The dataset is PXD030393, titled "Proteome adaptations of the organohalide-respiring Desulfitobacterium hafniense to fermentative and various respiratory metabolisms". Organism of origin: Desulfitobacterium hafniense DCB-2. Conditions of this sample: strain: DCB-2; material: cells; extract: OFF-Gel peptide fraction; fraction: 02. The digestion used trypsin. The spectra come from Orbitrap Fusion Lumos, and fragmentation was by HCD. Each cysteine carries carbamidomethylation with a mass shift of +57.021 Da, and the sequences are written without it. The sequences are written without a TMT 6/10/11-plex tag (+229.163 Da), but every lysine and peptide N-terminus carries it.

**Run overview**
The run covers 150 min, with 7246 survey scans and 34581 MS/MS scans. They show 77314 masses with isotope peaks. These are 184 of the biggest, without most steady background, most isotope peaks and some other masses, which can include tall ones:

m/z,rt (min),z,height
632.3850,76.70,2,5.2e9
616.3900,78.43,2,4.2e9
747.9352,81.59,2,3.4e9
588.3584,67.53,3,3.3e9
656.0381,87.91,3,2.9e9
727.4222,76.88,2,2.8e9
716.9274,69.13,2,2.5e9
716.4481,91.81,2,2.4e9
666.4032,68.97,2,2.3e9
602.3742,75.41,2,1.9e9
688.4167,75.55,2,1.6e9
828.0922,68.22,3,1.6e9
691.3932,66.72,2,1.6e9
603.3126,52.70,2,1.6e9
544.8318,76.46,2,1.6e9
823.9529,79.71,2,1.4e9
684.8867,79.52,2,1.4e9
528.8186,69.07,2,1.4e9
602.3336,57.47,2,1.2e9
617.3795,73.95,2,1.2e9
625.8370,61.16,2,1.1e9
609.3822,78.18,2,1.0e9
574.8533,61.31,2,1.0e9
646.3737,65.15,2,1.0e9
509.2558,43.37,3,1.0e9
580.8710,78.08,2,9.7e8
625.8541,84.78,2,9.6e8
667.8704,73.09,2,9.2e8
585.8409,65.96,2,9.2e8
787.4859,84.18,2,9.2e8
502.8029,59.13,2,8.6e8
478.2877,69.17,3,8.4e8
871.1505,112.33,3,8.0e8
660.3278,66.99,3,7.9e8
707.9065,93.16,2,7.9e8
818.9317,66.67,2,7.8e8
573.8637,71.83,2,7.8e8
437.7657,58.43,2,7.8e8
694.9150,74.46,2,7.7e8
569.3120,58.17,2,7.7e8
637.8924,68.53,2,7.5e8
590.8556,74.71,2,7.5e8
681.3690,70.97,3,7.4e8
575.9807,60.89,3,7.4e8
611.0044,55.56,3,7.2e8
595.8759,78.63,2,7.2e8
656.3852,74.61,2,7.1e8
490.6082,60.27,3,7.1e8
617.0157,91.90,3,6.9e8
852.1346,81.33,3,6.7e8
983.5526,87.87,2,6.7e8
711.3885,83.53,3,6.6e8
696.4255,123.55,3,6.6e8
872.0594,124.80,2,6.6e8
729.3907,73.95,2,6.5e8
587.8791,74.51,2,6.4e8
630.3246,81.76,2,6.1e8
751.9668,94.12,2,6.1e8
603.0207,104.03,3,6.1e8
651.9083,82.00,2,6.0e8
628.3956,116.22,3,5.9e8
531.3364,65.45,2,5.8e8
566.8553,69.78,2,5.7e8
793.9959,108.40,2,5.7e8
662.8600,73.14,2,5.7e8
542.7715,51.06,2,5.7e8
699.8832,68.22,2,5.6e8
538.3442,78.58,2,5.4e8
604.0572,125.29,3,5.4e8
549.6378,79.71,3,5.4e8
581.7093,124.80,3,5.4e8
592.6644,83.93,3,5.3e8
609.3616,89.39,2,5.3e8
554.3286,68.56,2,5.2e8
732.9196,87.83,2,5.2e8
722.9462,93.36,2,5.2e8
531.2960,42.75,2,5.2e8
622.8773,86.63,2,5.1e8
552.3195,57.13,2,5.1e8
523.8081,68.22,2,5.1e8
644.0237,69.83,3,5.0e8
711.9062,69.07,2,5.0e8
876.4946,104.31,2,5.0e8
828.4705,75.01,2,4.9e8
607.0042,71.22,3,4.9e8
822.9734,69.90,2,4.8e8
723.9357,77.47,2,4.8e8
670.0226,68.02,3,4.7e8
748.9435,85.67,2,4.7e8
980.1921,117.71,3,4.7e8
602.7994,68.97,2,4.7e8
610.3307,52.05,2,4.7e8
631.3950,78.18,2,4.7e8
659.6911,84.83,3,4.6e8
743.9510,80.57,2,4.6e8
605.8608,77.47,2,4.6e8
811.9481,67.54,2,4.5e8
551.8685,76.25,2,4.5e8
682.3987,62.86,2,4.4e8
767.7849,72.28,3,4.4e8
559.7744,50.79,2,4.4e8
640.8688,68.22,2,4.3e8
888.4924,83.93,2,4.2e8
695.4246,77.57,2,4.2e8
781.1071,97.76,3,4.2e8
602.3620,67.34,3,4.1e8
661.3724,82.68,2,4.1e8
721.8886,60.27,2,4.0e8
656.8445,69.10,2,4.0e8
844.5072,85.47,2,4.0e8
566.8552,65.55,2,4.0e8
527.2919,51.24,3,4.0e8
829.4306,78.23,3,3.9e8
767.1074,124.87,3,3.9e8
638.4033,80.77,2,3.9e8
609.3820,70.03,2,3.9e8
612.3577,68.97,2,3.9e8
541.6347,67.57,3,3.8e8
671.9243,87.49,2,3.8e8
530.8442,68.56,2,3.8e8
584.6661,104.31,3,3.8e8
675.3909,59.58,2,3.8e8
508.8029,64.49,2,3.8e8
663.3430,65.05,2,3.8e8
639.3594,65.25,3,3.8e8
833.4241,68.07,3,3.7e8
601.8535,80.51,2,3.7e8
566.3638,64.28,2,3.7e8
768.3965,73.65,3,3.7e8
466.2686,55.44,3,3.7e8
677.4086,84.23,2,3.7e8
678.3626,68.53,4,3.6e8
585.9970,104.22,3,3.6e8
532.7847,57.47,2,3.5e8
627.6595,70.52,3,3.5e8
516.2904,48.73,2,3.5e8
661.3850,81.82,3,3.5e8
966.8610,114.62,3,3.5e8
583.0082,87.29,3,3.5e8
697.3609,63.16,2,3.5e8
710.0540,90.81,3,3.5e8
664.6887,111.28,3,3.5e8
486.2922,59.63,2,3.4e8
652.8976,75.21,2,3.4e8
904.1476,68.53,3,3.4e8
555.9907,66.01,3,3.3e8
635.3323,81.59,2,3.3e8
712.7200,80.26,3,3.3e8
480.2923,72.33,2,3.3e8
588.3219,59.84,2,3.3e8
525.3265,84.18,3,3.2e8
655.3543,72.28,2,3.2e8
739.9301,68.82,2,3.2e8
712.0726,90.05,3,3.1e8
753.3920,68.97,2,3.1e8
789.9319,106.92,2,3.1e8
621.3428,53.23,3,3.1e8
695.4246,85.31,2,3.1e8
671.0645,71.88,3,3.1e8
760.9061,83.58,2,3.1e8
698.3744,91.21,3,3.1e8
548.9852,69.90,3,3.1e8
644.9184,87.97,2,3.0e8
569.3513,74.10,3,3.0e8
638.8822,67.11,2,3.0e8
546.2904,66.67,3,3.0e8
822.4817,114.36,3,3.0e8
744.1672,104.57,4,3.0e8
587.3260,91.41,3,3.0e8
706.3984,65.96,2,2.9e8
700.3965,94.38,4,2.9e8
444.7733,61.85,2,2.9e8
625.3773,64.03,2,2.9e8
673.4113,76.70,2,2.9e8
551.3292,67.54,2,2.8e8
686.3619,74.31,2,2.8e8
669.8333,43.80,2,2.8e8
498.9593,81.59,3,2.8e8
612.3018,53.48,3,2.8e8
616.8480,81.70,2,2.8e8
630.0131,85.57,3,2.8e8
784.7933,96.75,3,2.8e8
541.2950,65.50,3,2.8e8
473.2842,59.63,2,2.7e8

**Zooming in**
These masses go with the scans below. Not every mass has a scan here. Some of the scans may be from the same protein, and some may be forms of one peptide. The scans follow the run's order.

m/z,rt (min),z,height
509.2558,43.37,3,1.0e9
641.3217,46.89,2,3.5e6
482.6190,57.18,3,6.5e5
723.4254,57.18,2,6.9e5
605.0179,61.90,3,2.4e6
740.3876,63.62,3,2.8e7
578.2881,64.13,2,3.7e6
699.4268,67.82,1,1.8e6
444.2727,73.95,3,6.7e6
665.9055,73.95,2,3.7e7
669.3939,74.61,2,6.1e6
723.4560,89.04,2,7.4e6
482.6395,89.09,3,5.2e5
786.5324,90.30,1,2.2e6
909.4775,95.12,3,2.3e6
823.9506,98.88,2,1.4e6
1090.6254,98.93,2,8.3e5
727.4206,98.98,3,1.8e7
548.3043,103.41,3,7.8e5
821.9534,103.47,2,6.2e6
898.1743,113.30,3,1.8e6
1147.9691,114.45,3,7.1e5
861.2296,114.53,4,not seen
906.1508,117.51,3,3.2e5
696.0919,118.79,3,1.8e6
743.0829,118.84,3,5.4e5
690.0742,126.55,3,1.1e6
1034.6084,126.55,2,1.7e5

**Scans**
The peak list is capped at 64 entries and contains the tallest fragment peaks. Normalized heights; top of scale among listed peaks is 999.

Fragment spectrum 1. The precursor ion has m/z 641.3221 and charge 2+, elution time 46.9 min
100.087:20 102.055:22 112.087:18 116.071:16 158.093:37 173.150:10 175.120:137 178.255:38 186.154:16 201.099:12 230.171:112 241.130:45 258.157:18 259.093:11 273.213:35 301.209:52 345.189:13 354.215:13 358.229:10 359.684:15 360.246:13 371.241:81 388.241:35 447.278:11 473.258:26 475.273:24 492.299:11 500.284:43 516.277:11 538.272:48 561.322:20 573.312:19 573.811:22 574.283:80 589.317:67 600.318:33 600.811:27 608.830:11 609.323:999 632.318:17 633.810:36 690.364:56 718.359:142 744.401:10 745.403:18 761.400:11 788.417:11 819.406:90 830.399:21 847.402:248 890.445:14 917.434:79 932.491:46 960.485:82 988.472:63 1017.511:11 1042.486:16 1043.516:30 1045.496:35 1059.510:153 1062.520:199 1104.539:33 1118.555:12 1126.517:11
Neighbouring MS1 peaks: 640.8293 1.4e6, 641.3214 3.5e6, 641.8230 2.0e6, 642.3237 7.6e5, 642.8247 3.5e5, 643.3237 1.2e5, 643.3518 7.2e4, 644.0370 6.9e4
Call: ASSNEELM[Oxidation]R (99%)
Fragment ions:
102.06 imm E
112.09 imm R-NH3
158.09 y(1)-NH3
175.12 y(1)
230.17 cleaved tag
258.16 y(2)-CH4SO
273.21 a(1)
301.21 b(1)
360.25 a(2)
371.24 y(3)-CH4SO
388.24 b(2)
447.28 a(3)
475.27 b(3)
500.28 y(4)-CH4SO
561.32 a(4)
589.32 b(4)
609.32 p-CH4SO++
632.32 p-H2O++
690.36 a(5)
718.36 b(5)
819.41 a(6)
830.40 y(7)-CH4SO
847.40 b(6)
917.43 y(8)-CH4SO
932.49 a(7)
960.49 b(7)

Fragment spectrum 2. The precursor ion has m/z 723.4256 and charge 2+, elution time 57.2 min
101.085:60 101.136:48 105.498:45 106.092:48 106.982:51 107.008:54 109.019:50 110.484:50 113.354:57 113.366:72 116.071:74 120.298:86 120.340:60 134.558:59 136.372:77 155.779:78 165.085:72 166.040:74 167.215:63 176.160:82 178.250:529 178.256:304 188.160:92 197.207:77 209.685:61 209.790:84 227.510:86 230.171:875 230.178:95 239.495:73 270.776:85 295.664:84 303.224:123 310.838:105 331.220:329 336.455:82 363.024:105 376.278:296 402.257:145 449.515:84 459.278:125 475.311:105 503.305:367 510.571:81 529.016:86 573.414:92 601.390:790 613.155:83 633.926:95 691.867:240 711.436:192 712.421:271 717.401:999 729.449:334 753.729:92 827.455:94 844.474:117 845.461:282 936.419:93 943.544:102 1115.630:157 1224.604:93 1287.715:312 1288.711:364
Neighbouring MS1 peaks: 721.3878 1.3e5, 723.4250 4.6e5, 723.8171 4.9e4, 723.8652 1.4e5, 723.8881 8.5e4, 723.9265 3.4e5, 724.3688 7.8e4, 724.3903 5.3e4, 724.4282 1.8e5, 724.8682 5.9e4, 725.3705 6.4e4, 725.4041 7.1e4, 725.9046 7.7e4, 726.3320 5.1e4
Call: TATVDQPQK (99%)
Fragment ions:
230.17 cleaved tag
303.22 a(1)
331.22 b(1)
376.28 y(1)
402.26 b(2)
475.31 a(3)
503.31 b(3)
601.39 y(3)
711.44 y(4)-H2O
712.42 y(4)-NH3
717.40 b(5)
729.45 y(4)
827.46 b(6)-H2O
844.47 y(5)
845.46 b(6)
943.54 y(6)
1115.63 y(8)

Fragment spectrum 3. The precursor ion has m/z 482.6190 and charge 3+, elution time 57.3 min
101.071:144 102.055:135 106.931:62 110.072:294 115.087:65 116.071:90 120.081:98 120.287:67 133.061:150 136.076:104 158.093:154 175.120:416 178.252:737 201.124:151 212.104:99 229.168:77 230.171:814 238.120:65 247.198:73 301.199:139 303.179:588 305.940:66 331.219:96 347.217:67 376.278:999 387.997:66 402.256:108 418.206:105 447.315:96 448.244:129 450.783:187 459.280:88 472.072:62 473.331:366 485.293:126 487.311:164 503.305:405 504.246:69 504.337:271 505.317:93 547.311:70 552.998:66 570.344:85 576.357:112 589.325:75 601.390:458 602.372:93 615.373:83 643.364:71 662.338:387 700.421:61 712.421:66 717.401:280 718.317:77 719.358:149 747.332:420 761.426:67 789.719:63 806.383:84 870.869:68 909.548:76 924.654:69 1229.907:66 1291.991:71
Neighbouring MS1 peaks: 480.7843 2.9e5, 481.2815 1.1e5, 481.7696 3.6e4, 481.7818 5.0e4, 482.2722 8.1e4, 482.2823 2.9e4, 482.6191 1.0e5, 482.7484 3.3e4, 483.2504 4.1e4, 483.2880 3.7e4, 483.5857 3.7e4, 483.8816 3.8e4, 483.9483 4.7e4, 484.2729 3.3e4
The same neutral mass as scan 2, in a different charge state and at about the same time. Shared peaks include that scan's b(1), b(2), b(3), b(5), y(1) and y(3).
Call: TATVDQPQK (99%)
Fragment ions:
101.07 imm Q
230.17 cleaved tag
301.20 y(3)++
331.22 b(1)
376.28 y(1)
402.26 b(2)
485.29 b(3)-H2O
487.31 y(2)-NH3
503.31 b(3)
504.34 y(2)
601.39 y(3)
602.37 b(4)
712.42 y(4)-NH3
717.40 b(5)

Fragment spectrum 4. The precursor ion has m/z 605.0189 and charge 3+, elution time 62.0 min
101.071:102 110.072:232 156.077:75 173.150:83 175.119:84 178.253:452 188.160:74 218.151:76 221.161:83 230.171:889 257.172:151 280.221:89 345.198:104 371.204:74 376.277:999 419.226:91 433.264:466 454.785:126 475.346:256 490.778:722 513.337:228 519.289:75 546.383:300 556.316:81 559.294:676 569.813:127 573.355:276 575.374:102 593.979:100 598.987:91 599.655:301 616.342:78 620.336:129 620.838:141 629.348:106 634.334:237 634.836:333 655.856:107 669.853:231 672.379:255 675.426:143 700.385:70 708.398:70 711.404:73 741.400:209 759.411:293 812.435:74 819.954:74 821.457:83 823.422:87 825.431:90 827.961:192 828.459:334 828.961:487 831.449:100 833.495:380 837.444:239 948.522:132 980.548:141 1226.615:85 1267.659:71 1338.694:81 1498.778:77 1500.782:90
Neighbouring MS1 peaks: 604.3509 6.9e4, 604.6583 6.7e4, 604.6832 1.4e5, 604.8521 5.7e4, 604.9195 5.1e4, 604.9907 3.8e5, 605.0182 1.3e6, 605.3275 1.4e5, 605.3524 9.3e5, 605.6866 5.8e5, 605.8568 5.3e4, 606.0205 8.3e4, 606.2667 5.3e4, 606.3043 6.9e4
Call: KYDDGTEAVK (99%)
Fragment ions:
230.17 cleaved tag
376.28 y(1)
433.26 b(3)++
475.35 y(2)
490.78 b(4)++
519.29 b(5)++
546.38 y(3)
569.81 b(6)++
634.33 b(7)++
634.84 b(7)++ isotope
669.85 b(8)++
675.43 y(4)
833.50 y(6)
948.52 y(7)
980.55 b(4)
1226.62 y(9)
1267.66 b(7)
1338.69 b(8)

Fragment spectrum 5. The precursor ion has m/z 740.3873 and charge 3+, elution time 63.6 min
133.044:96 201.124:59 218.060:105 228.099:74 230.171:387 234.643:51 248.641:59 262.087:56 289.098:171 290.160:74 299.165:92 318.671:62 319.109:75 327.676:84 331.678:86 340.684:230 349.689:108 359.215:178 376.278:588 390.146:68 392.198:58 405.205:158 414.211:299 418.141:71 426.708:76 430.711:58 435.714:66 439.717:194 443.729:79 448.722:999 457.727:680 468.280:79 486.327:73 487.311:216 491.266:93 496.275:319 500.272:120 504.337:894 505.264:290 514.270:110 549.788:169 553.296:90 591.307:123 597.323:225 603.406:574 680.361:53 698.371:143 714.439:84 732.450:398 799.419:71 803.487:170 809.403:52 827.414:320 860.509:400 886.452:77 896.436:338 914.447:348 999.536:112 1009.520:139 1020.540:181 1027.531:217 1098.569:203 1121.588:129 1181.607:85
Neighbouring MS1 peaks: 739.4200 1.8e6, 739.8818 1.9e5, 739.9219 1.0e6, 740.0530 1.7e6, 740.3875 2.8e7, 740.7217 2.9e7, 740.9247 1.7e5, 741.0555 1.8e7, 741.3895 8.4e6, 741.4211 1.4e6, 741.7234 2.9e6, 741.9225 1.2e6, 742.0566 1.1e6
Call: EHTTESLATCGAEVQK (99%)
Fragment ions:
133.04 imm C(cam)
201.12 int. SL
218.06 int. CG
230.17 cleaved tag
248.64 b(2)++
262.09 int. TC
289.10 int. CGA
290.16 b(3)-H2O++
299.17 b(3)++
319.11 int. TCG
340.68 b(4)-H2O++
349.69 b(4)++
359.22 b(1)
376.28 y(1)
390.15 int. ATCG
405.21 b(5)-H2O++
414.21 b(5)++
418.14 int. CGAE
448.72 b(6)-H2O++
457.73 b(6)++
468.28 a(2)
486.33 y(2)-H2O
487.31 y(2)-NH3
496.28 b(2)
504.34 y(2)
505.26 b(7)-H2O++
514.27 b(7)++
549.79 b(8)++
591.31 b(9)-H2O++
597.32 b(3)
603.41 y(3)
680.36 b(4)-H2O
698.37 b(4)
714.44 y(4)-H2O
732.45 y(4)
799.42 a(5)
803.49 y(5)
809.40 b(5)-H2O
827.41 b(5)
860.51 y(6)
886.45 a(6)
896.44 b(6)-H2O
914.45 b(6)
999.54 a(7)
1009.52 b(7)-H2O
1020.54 y(7)
1027.53 b(7)
1098.57 b(8)
1121.59 y(8)
1181.61 b(9)-H2O

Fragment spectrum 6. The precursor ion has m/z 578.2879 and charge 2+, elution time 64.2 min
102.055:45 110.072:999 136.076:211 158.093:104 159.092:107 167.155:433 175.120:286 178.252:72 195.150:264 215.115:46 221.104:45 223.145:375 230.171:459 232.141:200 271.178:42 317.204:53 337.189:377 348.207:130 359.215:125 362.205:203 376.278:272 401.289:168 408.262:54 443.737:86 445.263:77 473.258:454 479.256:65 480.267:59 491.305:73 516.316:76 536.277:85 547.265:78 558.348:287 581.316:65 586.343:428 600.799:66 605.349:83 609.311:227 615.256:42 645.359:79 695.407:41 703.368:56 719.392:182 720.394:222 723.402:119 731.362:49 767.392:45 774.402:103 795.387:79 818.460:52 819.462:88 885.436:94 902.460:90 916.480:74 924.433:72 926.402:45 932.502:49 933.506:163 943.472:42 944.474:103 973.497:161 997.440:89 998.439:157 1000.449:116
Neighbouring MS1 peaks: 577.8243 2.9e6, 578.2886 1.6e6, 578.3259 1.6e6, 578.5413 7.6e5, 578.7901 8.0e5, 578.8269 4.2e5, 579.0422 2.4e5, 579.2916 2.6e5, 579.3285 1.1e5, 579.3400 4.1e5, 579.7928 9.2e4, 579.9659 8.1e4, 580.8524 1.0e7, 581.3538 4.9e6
Call: SYEWEGR (99%)
Fragment ions:
102.06 imm E
136.08 imm Y
158.09 y(1)-NH3
159.09 imm W
175.12 y(1)
215.12 y(2)-NH3
230.17 cleaved tag
232.14 y(2)
317.20 b(1)
480.27 b(2)
547.27 y(4)
581.32 a(3)
609.31 b(3)
767.39 a(4)
795.39 b(4)
924.43 b(5)

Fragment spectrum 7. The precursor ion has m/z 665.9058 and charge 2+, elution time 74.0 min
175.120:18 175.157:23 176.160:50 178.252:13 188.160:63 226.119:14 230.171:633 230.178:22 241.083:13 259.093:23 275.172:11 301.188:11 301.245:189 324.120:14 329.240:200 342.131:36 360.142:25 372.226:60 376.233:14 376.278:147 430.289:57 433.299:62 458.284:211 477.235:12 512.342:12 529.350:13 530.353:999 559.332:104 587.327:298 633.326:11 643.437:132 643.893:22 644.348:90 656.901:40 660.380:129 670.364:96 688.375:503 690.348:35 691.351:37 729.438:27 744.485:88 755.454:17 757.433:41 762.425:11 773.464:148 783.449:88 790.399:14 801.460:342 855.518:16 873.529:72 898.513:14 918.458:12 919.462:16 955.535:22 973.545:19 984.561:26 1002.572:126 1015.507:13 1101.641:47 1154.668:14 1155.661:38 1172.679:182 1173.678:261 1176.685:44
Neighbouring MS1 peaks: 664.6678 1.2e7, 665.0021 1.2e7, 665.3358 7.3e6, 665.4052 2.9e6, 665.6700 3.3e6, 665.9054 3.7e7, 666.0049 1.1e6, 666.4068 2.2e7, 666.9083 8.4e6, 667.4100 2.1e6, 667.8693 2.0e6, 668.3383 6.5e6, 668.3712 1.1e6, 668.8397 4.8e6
Call: VEETLPGK (99%)
Fragment ions:
230.17 cleaved tag
241.08 int. EE-H2O
259.09 int. EE
301.25 a(1)
329.24 b(1)
342.13 int. EET-H2O
360.14 int. EET
376.28 y(1)
430.29 a(2)
433.30 y(2)
458.28 b(2)
512.34 y(3)-H2O
530.35 y(3)
559.33 a(3)
587.33 b(3)
643.44 y(4)
656.90 p-H2O++
660.38 a(4)
670.36 b(4)-H2O
688.38 b(4)
744.49 y(5)
773.46 a(5)
783.45 b(5)-H2O
801.46 b(5)
855.52 y(6)-H2O
873.53 y(6)
898.51 b(6)
955.54 b(7)
984.56 y(7)-H2O
1002.57 y(7)

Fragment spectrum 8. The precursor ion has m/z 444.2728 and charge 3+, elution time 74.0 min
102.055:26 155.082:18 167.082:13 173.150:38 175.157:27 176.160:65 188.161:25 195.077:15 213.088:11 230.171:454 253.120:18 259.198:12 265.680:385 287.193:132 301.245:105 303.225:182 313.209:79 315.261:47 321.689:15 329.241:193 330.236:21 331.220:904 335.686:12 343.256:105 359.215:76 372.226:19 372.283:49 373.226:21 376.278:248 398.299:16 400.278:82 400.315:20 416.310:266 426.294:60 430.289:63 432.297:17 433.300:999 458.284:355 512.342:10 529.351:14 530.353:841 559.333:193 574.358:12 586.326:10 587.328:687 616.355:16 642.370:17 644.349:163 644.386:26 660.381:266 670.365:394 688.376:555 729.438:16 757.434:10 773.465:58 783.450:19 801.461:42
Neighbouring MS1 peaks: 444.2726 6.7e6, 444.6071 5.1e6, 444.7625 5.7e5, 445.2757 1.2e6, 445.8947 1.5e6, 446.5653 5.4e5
Same neutral mass as scan 7, in a different charge state and at about the same time. The peaks in common include scan 7's b(1), b(2), b(3), b(4), b(5), y(1), y(2) and y(3).
Call: VEETLPGK (99%)
Fragment ions:
102.06 imm E
155.08 int. PG
230.17 cleaved tag
265.68 y(3)++
301.25 a(1)
329.24 b(1)
376.28 y(1)
430.29 a(2)
433.30 y(2)
458.28 b(2)
512.34 y(3)-H2O
530.35 y(3)
559.33 a(3)
587.33 b(3)
660.38 a(4)
670.37 b(4)-H2O
688.38 b(4)
773.47 a(5)
783.45 b(5)-H2O
801.46 b(5)

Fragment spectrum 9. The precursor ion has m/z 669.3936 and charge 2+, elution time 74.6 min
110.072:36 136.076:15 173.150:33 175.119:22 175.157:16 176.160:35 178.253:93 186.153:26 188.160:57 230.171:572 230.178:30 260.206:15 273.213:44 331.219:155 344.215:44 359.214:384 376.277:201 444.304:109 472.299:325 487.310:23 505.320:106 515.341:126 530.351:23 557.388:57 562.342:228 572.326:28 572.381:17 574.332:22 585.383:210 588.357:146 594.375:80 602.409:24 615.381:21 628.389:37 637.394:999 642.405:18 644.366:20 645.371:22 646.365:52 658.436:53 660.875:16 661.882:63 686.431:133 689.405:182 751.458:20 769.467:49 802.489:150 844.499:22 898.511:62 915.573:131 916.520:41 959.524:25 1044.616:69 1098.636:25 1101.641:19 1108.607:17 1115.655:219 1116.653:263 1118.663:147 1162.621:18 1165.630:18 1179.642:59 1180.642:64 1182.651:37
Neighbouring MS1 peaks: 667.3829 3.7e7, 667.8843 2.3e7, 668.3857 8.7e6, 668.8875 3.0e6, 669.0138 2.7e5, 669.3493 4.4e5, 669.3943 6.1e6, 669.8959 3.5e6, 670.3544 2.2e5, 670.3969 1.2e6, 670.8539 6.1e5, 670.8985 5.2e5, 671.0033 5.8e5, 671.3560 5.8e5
Call: ELLTM[Oxidation]EK (99%)
Fragment ions:
230.17 cleaved tag
331.22 a(1)
359.21 b(1)
376.28 y(1)
444.30 a(2)
472.30 b(2)
487.31 y(2)-H2O
505.32 y(2)
557.39 a(3)
585.38 b(3)
588.36 y(3)-CH4SO
637.39 p-CH4SO++
658.44 a(4)
660.88 p-NH3++
686.43 b(4)
689.41 y(4)-CH4SO
769.47 b(5)-CH4SO
802.49 y(5)-CH4SO
898.51 b(6)-CH4SO
915.57 y(6)-CH4SO

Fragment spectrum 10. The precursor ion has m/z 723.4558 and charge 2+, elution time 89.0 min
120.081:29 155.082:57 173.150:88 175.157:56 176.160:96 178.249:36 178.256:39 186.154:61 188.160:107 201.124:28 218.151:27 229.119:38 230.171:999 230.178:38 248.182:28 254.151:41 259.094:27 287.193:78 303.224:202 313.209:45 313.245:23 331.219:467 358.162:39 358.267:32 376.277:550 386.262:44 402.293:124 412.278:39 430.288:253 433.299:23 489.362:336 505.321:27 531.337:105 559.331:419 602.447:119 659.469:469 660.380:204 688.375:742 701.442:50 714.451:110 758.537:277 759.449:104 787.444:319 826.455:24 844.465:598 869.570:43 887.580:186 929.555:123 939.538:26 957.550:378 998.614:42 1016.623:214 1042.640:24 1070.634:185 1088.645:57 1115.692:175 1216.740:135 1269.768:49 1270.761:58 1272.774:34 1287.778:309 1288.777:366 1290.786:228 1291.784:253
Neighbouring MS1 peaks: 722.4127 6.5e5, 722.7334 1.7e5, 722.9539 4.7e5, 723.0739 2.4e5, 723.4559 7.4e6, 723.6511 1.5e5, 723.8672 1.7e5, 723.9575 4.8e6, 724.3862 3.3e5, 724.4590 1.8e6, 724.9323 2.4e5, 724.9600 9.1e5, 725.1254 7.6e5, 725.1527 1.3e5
Call: TVEEVGLLK (99%)
Fragment ions:
201.12 int. VE-CO
229.12 int. VE
230.17 cleaved tag
259.09 int. EE
303.22 a(1)
331.22 b(1)
358.16 int. VEE
358.27 y(1)-H2O
376.28 y(1)
402.29 a(2)
412.28 b(2)-H2O
430.29 b(2)
489.36 y(2)
531.34 a(3)
559.33 b(3)
602.45 y(3)
659.47 y(4)
660.38 a(4)
688.38 b(4)
714.45 p-H2O++
758.54 y(5)
759.45 a(5)
787.44 b(5)
826.46 b(6)-H2O
844.47 b(6)
869.57 y(6)-H2O
887.58 y(6)
929.56 a(7)
939.54 b(7)-H2O
957.55 b(7)
998.61 y(7)-H2O
1016.62 y(7)
1042.64 a(8)
1070.63 b(8)
1115.69 y(8)

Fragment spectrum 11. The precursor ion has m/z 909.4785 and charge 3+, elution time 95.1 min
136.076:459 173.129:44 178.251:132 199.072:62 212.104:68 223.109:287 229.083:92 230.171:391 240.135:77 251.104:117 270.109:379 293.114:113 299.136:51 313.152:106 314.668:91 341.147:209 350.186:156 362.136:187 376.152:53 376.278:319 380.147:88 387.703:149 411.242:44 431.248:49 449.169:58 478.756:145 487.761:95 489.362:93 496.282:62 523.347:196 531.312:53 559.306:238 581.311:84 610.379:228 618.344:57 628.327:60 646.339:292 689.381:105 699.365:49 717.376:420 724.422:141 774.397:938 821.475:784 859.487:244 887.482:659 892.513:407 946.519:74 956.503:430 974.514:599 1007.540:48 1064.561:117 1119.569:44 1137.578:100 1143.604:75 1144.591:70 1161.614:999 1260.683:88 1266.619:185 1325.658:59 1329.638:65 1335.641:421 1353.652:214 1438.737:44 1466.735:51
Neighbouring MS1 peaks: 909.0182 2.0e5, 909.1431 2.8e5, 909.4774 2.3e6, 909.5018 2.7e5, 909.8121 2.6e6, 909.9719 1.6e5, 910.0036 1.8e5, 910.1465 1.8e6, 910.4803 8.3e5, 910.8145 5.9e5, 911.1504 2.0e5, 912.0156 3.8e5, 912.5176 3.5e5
Call: SGGQSAGLSYESIVPGDAPNSFK (99%)
Fragment ions:
136.08 imm Y
212.10 int. PN
223.11 int. SY-CO
230.17 cleaved tag
251.10 int. SY
270.11 int. PGD
293.11 int. YE
299.14 int. PNS
341.15 int. PGDA
362.14 int. SYE-H2O
376.28 y(1)
380.15 int. SYE
411.24 y(5)++
431.25 b(3)
523.35 y(2)
531.31 a(4)
559.31 b(4)
581.31 y(9)++
610.38 y(3)
618.34 a(5)
628.33 b(5)-H2O
646.34 b(5)
689.38 a(6)
699.37 b(6)-H2O
717.38 b(6)
724.42 y(4)
774.40 b(7)
821.48 y(5)
859.49 a(8)
887.48 b(8)
892.51 y(6)
946.52 a(9)
956.50 b(9)-H2O
974.51 b(9)
1007.54 y(7)
1064.56 y(8)
1119.57 b(10)-H2O
1137.58 b(10)
1143.60 y(9)-H2O
1144.59 y(9)-NH3
1161.61 y(9)
1260.68 y(10)
1266.62 b(11)
1325.66 a(12)
1335.64 b(12)-H2O
1353.65 b(12)
1438.74 a(13)
1466.74 b(13)

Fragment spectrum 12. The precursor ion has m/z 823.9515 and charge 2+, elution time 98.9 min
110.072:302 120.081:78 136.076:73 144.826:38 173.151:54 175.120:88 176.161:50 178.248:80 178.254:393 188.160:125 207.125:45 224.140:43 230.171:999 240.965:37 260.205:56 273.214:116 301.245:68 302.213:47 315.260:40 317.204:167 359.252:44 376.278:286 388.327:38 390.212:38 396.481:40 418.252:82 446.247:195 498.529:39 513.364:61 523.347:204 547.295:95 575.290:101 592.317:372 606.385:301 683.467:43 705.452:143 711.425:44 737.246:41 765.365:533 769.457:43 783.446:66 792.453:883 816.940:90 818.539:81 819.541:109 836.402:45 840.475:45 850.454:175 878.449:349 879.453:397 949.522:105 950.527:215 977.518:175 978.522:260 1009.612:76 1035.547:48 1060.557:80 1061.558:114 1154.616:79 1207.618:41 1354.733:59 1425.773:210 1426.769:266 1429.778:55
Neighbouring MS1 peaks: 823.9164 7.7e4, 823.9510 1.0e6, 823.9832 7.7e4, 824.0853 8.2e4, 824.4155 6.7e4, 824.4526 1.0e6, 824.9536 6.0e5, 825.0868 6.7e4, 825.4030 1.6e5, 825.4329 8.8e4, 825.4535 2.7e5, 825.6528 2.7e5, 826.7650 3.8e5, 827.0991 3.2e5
Call: SEEW[Trp->Kynurenin]LVM[Oxidation]FK (90%)
Fragment ions:
120.08 imm F
230.17 cleaved tag
317.20 b(1)
359.25 y(1)-NH3
376.28 y(1)
418.25 a(2)
446.25 b(2)
523.35 y(2)
547.30 a(3)
575.29 b(3)
606.39 y(3)-CH4SO
705.45 y(4)-CH4SO
765.37 b(4)
769.46 y(4)
818.54 y(5)-CH4SO
850.45 a(5)
878.45 b(5)
949.52 a(6)
977.52 b(6)
1060.56 b(7)-CH4SO
1207.62 b(8)-CH4SO

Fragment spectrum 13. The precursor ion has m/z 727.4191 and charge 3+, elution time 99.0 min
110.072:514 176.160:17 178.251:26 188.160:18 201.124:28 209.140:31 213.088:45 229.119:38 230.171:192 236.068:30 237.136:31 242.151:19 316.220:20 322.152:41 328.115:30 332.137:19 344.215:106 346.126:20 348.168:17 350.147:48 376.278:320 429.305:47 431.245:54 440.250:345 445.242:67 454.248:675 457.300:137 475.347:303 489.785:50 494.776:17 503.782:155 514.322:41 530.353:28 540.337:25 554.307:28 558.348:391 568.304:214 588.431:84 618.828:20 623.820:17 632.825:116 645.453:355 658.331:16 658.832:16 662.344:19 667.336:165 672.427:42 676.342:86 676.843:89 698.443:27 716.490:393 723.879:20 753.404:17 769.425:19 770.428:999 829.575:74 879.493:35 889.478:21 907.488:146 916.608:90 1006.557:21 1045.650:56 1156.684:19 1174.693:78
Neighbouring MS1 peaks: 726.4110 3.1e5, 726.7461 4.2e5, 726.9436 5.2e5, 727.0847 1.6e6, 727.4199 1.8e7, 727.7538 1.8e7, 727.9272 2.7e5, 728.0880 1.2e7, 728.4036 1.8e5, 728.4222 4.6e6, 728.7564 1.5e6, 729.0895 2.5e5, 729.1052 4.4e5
Call: NLTPDHVEESIAGIVK (99%)
Fragment ions:
110.07 imm H
201.12 int. SI
209.14 int. HV-CO
213.09 int. PD
229.12 int. VE
230.17 cleaved tag
237.14 int. HV
242.15 int. IAG
316.22 a(1)
328.12 int. EES-H2O
344.22 b(1)
346.13 int. EES
350.15 int. PDH
376.28 y(1)
429.31 a(2)
445.24 b(6)-H2O++
454.25 b(6)++
457.30 b(2)
475.35 y(2)
494.78 b(7)-H2O++
503.78 b(7)++
514.32 y(8)-H2O++
530.35 a(3)
540.34 b(3)-H2O
558.35 b(3)
568.30 b(8)++
588.43 y(3)
623.82 b(9)-H2O++
632.83 b(9)++
645.45 y(4)
667.34 b(10)-H2O++
676.34 b(10)++
676.84 b(10)++ isotope
716.49 y(5)
723.88 b(11)-H2O++
753.40 b(5)-NH3
770.43 b(5)
829.58 y(6)
879.49 a(6)
889.48 b(6)-H2O
907.49 b(6)
916.61 y(7)
1006.56 b(7)
1045.65 y(8)
1156.68 y(9)-H2O
1174.69 y(9)

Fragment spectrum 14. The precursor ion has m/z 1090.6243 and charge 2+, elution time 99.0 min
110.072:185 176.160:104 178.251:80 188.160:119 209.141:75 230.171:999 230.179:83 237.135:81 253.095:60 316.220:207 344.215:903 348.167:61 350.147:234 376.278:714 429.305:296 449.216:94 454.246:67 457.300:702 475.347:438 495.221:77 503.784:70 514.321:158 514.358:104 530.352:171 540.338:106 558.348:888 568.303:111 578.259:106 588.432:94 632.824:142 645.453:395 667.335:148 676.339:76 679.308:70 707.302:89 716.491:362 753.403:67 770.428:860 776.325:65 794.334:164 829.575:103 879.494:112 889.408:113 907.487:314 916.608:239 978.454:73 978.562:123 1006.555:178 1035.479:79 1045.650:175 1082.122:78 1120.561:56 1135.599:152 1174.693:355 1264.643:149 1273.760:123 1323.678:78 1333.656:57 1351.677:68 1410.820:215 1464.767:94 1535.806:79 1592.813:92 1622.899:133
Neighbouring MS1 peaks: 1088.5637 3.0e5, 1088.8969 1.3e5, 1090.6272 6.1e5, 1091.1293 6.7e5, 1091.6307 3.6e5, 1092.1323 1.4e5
The same neutral mass as scan 13, at another charge and at about the same time. Shared peaks include scan 13's y(2), y(3), y(4), y(5), y(6), y(7), y(8) and y(9).
Call: NLTPDHVEESIAGIVK (99%)
Fragment ions:
110.07 imm H
209.14 int. HV-CO
230.17 cleaved tag
237.14 int. HV
253.10 int. DH
316.22 a(1)
344.22 b(1)
350.15 int. PDH
376.28 y(1)
429.31 a(2)
449.22 int. PDHV
457.30 b(2)
475.35 y(2)
495.22 int. HVEE
514.32 y(8)-H2O++
530.35 a(3)
540.34 b(3)-H2O
558.35 b(3)
568.30 b(8)++
578.26 int. PDHVE
588.43 y(3)
632.82 b(9)++
645.45 y(4)
667.34 b(10)-H2O++
676.34 b(10)++
707.30 int. PDHVEE
716.49 y(5)
753.40 b(5)-NH3
770.43 b(5)
829.58 y(6)
879.49 a(6)
907.49 b(6)
916.61 y(7)
978.56 a(7)
1006.56 b(7)
1045.65 y(8)
1082.12 p-NH3++
1135.60 b(8)
1174.69 y(9)
1264.64 b(9)
1273.76 y(10)
1323.68 a(10)
1333.66 b(10)-H2O
1351.68 b(10)
1410.82 y(11)
1464.77 b(11)
1535.81 b(12)
1592.81 b(13)
1622.90 y(13)

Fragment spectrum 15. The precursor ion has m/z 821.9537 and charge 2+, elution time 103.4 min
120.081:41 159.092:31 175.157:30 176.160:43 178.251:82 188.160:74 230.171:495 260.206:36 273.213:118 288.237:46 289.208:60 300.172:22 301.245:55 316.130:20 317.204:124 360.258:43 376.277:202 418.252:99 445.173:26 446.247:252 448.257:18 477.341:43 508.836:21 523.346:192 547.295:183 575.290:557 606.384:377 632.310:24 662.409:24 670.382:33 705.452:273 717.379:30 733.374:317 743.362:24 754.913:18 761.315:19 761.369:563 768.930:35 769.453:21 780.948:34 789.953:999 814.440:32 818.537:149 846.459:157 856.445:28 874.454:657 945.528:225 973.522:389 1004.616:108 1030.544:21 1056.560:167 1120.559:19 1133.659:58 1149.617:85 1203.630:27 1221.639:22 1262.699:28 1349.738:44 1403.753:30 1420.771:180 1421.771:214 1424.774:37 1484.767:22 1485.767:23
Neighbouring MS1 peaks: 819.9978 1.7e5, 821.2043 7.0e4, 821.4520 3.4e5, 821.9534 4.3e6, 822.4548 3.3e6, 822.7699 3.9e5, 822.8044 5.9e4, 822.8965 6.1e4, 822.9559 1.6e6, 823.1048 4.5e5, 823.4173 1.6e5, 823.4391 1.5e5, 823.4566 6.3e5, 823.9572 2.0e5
Against scan 12, the neutral mass is about 4.00 Da lighter. Shared peaks include that scan's b(1), b(2), b(3), y(1), y(2) and y(4). Moved by the same mass: scan 12's b(4) to 761.37, b(5) to 874.45, b(6) to 973.52.
Call: SEEWLVM[Oxidation]FK (99%)
Fragment ions:
120.08 imm F
159.09 imm W
230.17 cleaved tag
289.21 a(1)
300.17 int. WL
316.13 int. EW
317.20 b(1)
376.28 y(1)
418.25 a(2)
445.17 int. EEW
446.25 b(2)
523.35 y(2)
547.30 a(3)
575.29 b(3)
606.38 y(3)-CH4SO
670.38 y(3)
705.45 y(4)-CH4SO
733.37 a(4)
743.36 b(4)-H2O
761.37 b(4)
769.45 y(4)
789.95 p-CH4SO++
818.54 y(5)-CH4SO
846.46 a(5)
856.45 b(5)-H2O
874.45 b(5)
945.53 a(6)
973.52 b(6)
1004.62 y(6)-CH4SO
1056.56 b(7)-CH4SO
1120.56 b(7)
1133.66 y(7)-CH4SO
1203.63 b(8)-CH4SO
1262.70 y(8)-CH4SO

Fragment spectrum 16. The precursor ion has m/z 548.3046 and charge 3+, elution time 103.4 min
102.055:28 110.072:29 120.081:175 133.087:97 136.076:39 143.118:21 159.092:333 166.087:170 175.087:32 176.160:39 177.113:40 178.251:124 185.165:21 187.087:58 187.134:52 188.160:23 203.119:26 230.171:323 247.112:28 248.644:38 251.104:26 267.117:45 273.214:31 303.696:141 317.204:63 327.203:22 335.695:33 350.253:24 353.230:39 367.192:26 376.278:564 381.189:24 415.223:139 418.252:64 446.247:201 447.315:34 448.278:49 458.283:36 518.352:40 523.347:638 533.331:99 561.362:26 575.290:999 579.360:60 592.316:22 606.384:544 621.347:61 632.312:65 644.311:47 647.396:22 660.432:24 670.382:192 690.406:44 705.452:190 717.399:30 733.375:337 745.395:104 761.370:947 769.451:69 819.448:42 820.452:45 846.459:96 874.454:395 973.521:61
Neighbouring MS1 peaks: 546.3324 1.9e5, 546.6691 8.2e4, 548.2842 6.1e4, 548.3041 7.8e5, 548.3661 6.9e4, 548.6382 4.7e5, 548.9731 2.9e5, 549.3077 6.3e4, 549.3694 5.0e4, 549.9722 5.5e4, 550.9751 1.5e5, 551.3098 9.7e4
Same neutral mass as scan 15, at another charge and at about the same time. Recurring here: that scan's b(3), b(4), b(5), b(6), y(1), y(2), y(3) and y(4).
Call: SEEWLVM[Oxidation]FK (99%)
Fragment ions:
102.06 imm E
120.08 imm F
159.09 imm W
230.17 cleaved tag
247.11 int. VM[Oxidation]
303.70 y(3)-CH4SO++
317.20 b(1)
335.70 y(3)++
376.28 y(1)
418.25 a(2)
446.25 b(2)
523.35 y(2)
575.29 b(3)
606.38 y(3)-CH4SO
670.38 y(3)
705.45 y(4)-CH4SO
733.38 a(4)
761.37 b(4)
769.45 y(4)
846.46 a(5)
874.45 b(5)
973.52 b(6)

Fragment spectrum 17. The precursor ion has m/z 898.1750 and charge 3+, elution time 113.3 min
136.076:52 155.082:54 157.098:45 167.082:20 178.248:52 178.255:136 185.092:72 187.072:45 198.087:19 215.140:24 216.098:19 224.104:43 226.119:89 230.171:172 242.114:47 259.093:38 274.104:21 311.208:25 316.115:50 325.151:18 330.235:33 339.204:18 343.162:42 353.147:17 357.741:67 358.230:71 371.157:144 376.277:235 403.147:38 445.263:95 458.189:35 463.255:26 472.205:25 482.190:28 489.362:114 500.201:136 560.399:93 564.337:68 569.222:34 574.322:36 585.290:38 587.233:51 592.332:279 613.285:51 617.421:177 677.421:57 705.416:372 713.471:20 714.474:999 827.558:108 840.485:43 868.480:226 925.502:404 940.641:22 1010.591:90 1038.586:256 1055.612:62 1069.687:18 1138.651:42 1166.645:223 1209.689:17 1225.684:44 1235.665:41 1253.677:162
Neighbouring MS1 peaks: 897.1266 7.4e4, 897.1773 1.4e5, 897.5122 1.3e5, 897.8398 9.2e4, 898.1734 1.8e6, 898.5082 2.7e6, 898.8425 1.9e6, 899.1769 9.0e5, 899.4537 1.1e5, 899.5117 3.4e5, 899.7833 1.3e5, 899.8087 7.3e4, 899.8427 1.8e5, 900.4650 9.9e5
Call: QSFIYGLQSPSGEEIIPGALK (99%)
Fragment ions:
136.08 imm Y
155.08 int. PG
157.10 int. SP-CO
167.08 int. SP-H2O
185.09 int. SP
187.07 int. GE
198.09 int. QS-H2O
216.10 int. QS
224.10 int. PSG-H2O
226.12 int. PGA
230.17 cleaved tag
242.11 int. PSG
259.09 int. EE
274.10 int. SGE
316.12 int. GEE
330.24 a(1)
339.20 int. IPGA
357.74 y(5)++
358.23 b(1)
371.16 int. PSGE
376.28 y(1)
403.15 int. SGEE
445.26 b(2)
489.36 y(2)
500.20 int. PSGEE
560.40 y(3)
564.34 a(3)
574.32 b(3)-H2O
592.33 b(3)
613.29 int. PSGEEI
617.42 y(4)
677.42 a(4)
705.42 b(4)
714.47 y(5)
827.56 y(6)
840.49 a(5)
868.48 b(5)
925.50 b(6)
940.64 y(7)
1010.59 a(7)
1038.59 b(7)
1069.69 y(8)
1138.65 a(8)
1166.65 b(8)
1225.68 a(9)
1235.67 b(9)-H2O
1253.68 b(9)

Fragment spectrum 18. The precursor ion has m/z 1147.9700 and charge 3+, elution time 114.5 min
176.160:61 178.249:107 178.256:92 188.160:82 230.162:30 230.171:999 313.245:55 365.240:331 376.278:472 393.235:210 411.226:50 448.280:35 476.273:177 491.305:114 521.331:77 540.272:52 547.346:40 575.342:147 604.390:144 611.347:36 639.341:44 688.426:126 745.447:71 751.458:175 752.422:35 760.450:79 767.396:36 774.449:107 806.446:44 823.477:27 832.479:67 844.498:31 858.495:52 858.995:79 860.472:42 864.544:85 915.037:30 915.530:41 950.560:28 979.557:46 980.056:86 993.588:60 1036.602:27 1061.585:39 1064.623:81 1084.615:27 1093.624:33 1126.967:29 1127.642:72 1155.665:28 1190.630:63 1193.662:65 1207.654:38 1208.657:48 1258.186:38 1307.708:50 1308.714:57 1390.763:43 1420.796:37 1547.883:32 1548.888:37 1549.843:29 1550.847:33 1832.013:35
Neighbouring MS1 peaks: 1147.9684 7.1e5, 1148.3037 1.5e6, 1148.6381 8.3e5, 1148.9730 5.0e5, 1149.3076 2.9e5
Call: YM[Oxidation]VLGSTQEKPAIELNEAEIFLDK (99%)
Fragment ions:
230.17 cleaved tag
365.24 a(1)
376.28 y(1)
393.24 b(1)
411.23 int. PAIE
476.27 b(2)-CH4SO
491.31 y(2)
540.27 b(2)
575.34 b(3)-CH4SO
604.39 y(3)
611.35 a(3)
639.34 b(3)
688.43 b(4)-CH4SO
745.45 b(5)-CH4SO
751.46 y(4)
752.42 b(4)
806.45 b(10)++
832.48 b(6)-CH4SO
864.54 y(5)
993.59 y(6)
1061.59 b(8)-CH4SO
1064.62 y(7)
1190.63 b(9)-CH4SO
1193.66 y(8)
1307.71 y(9)
1308.71 y(19)-NH3++
1420.80 y(10)
1547.88 b(10)-CH4SO
1548.89 b(10)-CH4SO isotope
1549.84 y(11)
1550.85 y(11) isotope

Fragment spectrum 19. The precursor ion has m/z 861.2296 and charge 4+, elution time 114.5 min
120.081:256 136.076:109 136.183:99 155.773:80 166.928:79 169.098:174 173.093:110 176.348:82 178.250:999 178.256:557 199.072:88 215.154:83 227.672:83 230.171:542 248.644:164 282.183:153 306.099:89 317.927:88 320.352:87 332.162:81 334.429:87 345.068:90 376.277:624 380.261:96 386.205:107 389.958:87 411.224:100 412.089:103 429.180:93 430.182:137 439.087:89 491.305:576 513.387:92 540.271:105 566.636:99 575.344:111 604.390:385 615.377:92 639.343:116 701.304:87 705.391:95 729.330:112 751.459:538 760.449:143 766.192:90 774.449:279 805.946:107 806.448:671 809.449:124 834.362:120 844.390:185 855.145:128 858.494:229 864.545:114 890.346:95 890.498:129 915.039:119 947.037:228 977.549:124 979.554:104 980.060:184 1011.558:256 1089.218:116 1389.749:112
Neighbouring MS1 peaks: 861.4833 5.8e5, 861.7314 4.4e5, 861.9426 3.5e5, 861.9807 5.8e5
Same neutral mass as scan 18, in a different charge state and at about the same time. Shared peaks include that scan's b(2), b(3), b(10)++, y(1), y(2), y(3), y(4) and y(5).
Call: YM[Oxidation]VLGSTQEKPAIELNEAEIFLDK (99%)
Fragment ions:
120.08 imm F
136.08 imm Y
230.17 cleaved tag
282.18 int. PAI
376.28 y(1)
411.22 int. PAIE
491.31 y(2)
540.27 b(2)
575.34 b(3)-CH4SO
604.39 y(3)
639.34 b(3)
751.46 y(4)
806.45 b(10)++
809.45 b(5)
864.55 y(5)
890.50 b(12)++
947.04 b(13)++
1011.56 b(14)++

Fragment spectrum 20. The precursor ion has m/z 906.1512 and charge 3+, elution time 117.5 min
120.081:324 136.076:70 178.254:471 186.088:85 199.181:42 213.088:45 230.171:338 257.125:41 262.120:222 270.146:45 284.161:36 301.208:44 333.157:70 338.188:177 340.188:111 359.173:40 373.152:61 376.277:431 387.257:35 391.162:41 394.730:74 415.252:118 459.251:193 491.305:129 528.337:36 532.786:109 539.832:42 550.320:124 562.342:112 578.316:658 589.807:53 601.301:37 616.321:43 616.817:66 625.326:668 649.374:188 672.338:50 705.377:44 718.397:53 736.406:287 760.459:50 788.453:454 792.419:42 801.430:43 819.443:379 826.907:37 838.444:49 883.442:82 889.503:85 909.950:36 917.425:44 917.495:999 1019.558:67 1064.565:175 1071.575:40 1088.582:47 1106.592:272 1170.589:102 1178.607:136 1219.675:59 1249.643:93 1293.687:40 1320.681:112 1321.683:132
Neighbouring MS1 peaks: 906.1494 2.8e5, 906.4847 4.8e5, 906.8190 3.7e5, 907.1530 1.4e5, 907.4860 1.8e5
Call: ANYPLEFNAALISTVM[Oxidation]SSADK (99%)
Fragment ions:
120.08 imm F
136.08 imm Y
186.09 int. NA
230.17 cleaved tag
257.13 int. NAA
262.12 int. FN
301.21 b(1)
333.16 int. FNA
340.19 int. PLE
373.15 int. EFN-H2O
376.28 y(1)
387.26 a(2)
391.16 int. EFN
415.25 b(2)
491.31 y(2)
550.32 a(3)
562.34 y(3)
578.32 b(3)
601.30 int. PLEFN
649.37 y(4)
672.34 int. PLEFNA
718.40 y(5)-H2O
736.41 y(5)
760.46 a(5)
788.45 b(5)
819.44 y(6)-CH4SO
883.44 y(6)
889.50 a(6)
917.50 b(6)
1019.56 y(8)-CH4SO
1064.57 b(7)
1106.59 y(9)-CH4SO
1170.59 y(9)
1178.61 b(8)
1219.68 y(10)-CH4SO
1249.64 b(9)
1320.68 b(10)
1321.68 b(10) isotope

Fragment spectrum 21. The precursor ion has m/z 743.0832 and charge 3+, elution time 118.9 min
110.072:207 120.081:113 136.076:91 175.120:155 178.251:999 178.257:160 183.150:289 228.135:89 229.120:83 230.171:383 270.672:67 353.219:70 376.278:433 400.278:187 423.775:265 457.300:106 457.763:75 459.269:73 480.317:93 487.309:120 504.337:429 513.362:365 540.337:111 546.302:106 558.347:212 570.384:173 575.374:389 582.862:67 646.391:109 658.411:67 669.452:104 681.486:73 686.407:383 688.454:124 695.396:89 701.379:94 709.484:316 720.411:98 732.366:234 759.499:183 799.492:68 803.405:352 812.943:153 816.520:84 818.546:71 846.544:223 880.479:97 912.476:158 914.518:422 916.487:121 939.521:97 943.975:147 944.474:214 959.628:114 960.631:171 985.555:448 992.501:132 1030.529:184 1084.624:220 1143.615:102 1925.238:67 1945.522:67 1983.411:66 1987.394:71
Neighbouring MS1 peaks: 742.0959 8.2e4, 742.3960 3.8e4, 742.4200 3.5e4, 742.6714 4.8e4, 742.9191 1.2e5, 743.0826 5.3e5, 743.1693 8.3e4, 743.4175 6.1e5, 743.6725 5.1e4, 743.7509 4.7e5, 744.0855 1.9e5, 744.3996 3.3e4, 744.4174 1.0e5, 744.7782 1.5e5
Call: NLTQIDAVINLAGESIGNR (99%)
Fragment ions:
175.12 y(1)
230.17 cleaved tag
457.30 b(2)
459.27 y(4)
540.34 b(3)-H2O
546.30 y(5)
558.35 b(3)
658.41 a(4)
686.41 b(4)
732.37 y(7)
799.49 b(5)
803.41 y(8)
914.52 b(6)
916.49 y(9)
985.56 b(7)
1030.53 y(10)
1084.62 b(8)
1143.62 y(11)

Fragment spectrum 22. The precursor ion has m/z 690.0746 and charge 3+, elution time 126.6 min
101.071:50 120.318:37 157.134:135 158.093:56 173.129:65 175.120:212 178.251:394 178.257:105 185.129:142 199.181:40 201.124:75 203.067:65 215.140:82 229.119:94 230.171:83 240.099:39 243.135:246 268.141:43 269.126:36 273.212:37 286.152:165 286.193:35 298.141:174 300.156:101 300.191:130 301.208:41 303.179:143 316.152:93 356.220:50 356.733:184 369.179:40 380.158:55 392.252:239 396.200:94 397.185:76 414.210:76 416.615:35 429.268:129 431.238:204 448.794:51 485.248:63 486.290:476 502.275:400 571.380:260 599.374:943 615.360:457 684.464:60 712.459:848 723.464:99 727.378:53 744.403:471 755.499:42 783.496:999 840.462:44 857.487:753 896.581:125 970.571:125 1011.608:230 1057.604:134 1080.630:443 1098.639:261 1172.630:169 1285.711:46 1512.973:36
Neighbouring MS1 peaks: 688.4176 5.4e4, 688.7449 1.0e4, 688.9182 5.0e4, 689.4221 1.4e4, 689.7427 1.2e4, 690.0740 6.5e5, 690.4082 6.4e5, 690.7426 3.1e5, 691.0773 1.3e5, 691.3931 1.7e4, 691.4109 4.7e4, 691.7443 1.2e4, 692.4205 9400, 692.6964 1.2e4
Call: AQGLLALDSILEIAQQR (99%)
Fragment ions:
101.07 imm Q
157.13 int. LA-CO
158.09 y(1)-NH3
173.13 int. SI-CO
175.12 y(1)
185.13 int. LA
201.12 int. SI
203.07 int. DS
215.14 int. LE-CO
229.12 int. LD
230.17 cleaved tag
243.14 int. LE
273.21 a(1)
286.15 y(2)-NH3
298.14 int. LDS-H2O
300.16 int. ALD
301.21 b(1)
303.18 y(2)
316.15 int. LDS
356.22 int. ILE
414.21 y(3)-NH3
429.27 b(2)
431.24 y(3)
485.25 y(4)-NH3
486.29 b(3)
502.28 y(4)
571.38 a(4)
599.37 b(4)
615.36 y(5)
684.46 a(5)
712.46 b(5)
727.38 y(6)-NH3
744.40 y(6)
755.50 a(6)
783.50 b(6)
840.46 y(7)-NH3
857.49 y(7)
896.58 b(7)
970.57 y(8)
1011.61 b(8)
1057.60 y(9)
1080.63 b(9)-H2O
1098.64 b(9)
1172.63 y(10)
1285.71 y(11)

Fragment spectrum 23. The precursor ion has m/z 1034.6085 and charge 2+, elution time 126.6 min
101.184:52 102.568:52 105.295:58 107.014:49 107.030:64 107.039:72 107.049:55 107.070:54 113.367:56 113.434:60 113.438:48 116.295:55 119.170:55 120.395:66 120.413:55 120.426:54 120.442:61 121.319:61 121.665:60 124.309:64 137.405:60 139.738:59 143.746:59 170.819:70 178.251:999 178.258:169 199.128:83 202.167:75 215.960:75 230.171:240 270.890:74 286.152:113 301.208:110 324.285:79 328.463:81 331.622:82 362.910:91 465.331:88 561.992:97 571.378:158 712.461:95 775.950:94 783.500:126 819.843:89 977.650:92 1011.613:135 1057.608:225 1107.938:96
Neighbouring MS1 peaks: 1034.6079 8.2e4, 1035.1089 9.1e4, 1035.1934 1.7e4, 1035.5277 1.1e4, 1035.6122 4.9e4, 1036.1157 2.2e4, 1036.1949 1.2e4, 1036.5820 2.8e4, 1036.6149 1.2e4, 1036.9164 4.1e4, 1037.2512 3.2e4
The same neutral mass as scan 22, in a different charge state and at about the same time. The peaks in common include that scan's b(1), b(5), b(6), b(8) and y(9).
Call: AQGLLALDSILEIAQQR (90%)
Fragment ions:
230.17 cleaved tag
286.15 y(2)-NH3
301.21 b(1)
712.46 b(5)
783.50 b(6)
1011.61 b(8)
1057.61 y(9)

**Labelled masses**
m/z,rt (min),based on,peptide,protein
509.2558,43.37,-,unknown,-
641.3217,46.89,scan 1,ASSNEELM[Oxidation]R,TIGR02677 family protein (B8FRF5)
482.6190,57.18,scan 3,TATVDQPQK,Phosphoribosylformylglycinamidine synthase (B8FNZ8)
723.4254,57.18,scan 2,TATVDQPQK,Phosphoribosylformylglycinamidine synthase (B8FNZ8)
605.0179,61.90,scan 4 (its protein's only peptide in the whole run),KYDDGTEAVK,Quaternary amine transport ATP-binding protein (B8FXA9) (rests on one peptide)
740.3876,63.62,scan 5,EHTTESLATCGAEVQK,Phosphoribosylformylglycinamidine synthase (B8FNZ8)
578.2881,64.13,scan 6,SYEWEGR,Putative zinc-finger domain-containing protein (B8G1D3)
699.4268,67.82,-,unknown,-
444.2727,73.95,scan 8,VEETLPGK,Phosphoribosylformylglycinamidine synthase (B8FNZ8)
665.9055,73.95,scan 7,VEETLPGK,Phosphoribosylformylglycinamidine synthase (B8FNZ8)
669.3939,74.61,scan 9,ELLTM[Oxidation]EK,DNA polymerase III subunit alpha (B8FTK4)
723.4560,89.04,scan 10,TVEEVGLLK,DNA polymerase III subunit alpha (B8FTK4)
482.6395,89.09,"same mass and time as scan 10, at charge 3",TVEEVGLLK,DNA polymerase III subunit alpha (B8FTK4)
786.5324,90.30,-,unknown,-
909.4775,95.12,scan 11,SGGQSAGLSYESIVPGDAPNSFK,Putative zinc-finger domain-containing protein (B8G1D3)
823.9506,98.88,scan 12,SEEW[Trp->Kynurenin]LVM[Oxidation]FK,Phosphoribosylformylglycinamidine synthase (B8FNZ8)
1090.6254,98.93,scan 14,NLTPDHVEESIAGIVK,Phosphoribosylformylglycinamidine synthase (B8FNZ8)
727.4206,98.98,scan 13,NLTPDHVEESIAGIVK,Phosphoribosylformylglycinamidine synthase (B8FNZ8)
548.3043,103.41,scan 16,SEEWLVM[Oxidation]FK,Phosphoribosylformylglycinamidine synthase (B8FNZ8)
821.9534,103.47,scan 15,SEEWLVM[Oxidation]FK,Phosphoribosylformylglycinamidine synthase (B8FNZ8)
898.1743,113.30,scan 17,QSFIYGLQSPSGEEIIPGALK,DNA polymerase III subunit alpha (B8FTK4)
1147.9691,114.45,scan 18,YM[Oxidation]VLGSTQEKPAIELNEAEIFLDK,Phosphoribosylformylglycinamidine synthase (B8FNZ8)
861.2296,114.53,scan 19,YM[Oxidation]VLGSTQEKPAIELNEAEIFLDK,Phosphoribosylformylglycinamidine synthase (B8FNZ8)
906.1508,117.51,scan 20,ANYPLEFNAALISTVM[Oxidation]SSADK,DNA polymerase III subunit alpha (B8FTK4)
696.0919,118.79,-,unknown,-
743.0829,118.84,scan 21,NLTQIDAVINLAGESIGNR,TIGR01777 family protein (B8G1A3)
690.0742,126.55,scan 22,AQGLLALDSILEIAQQR,DNA polymerase III subunit alpha (B8FTK4)
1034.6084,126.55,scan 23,AQGLLALDSILEIAQQR,DNA polymerase III subunit alpha (B8FTK4)

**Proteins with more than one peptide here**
- Scans 2, 3, 5, 7, 8, 12, 13, 14, 15, 16, 18 and 19: 6 peptides of Phosphoribosylformylglycinamidine synthase (Dhaf_1471, B8FNZ8). These scans cover residues 319-327, 377-384, 471-486, 954-977, 994-1002 and 1054-1069 of its 1284 residues.
- Scans 6 and 11: 2 peptides of Putative zinc-finger domain-containing protein (Dhaf_3163, B8G1D3). These scans cover residues 286-292 and 329-351 of its 525 residues.
- Scans 9, 10, 17, 20, 22 and 23: 5 peptides of DNA polymerase III subunit alpha (Dhaf_2410, B8FTK4). These scans cover residues 540-548, 708-728, 771-791, 888-904 and 938-944 of its 1190 residues.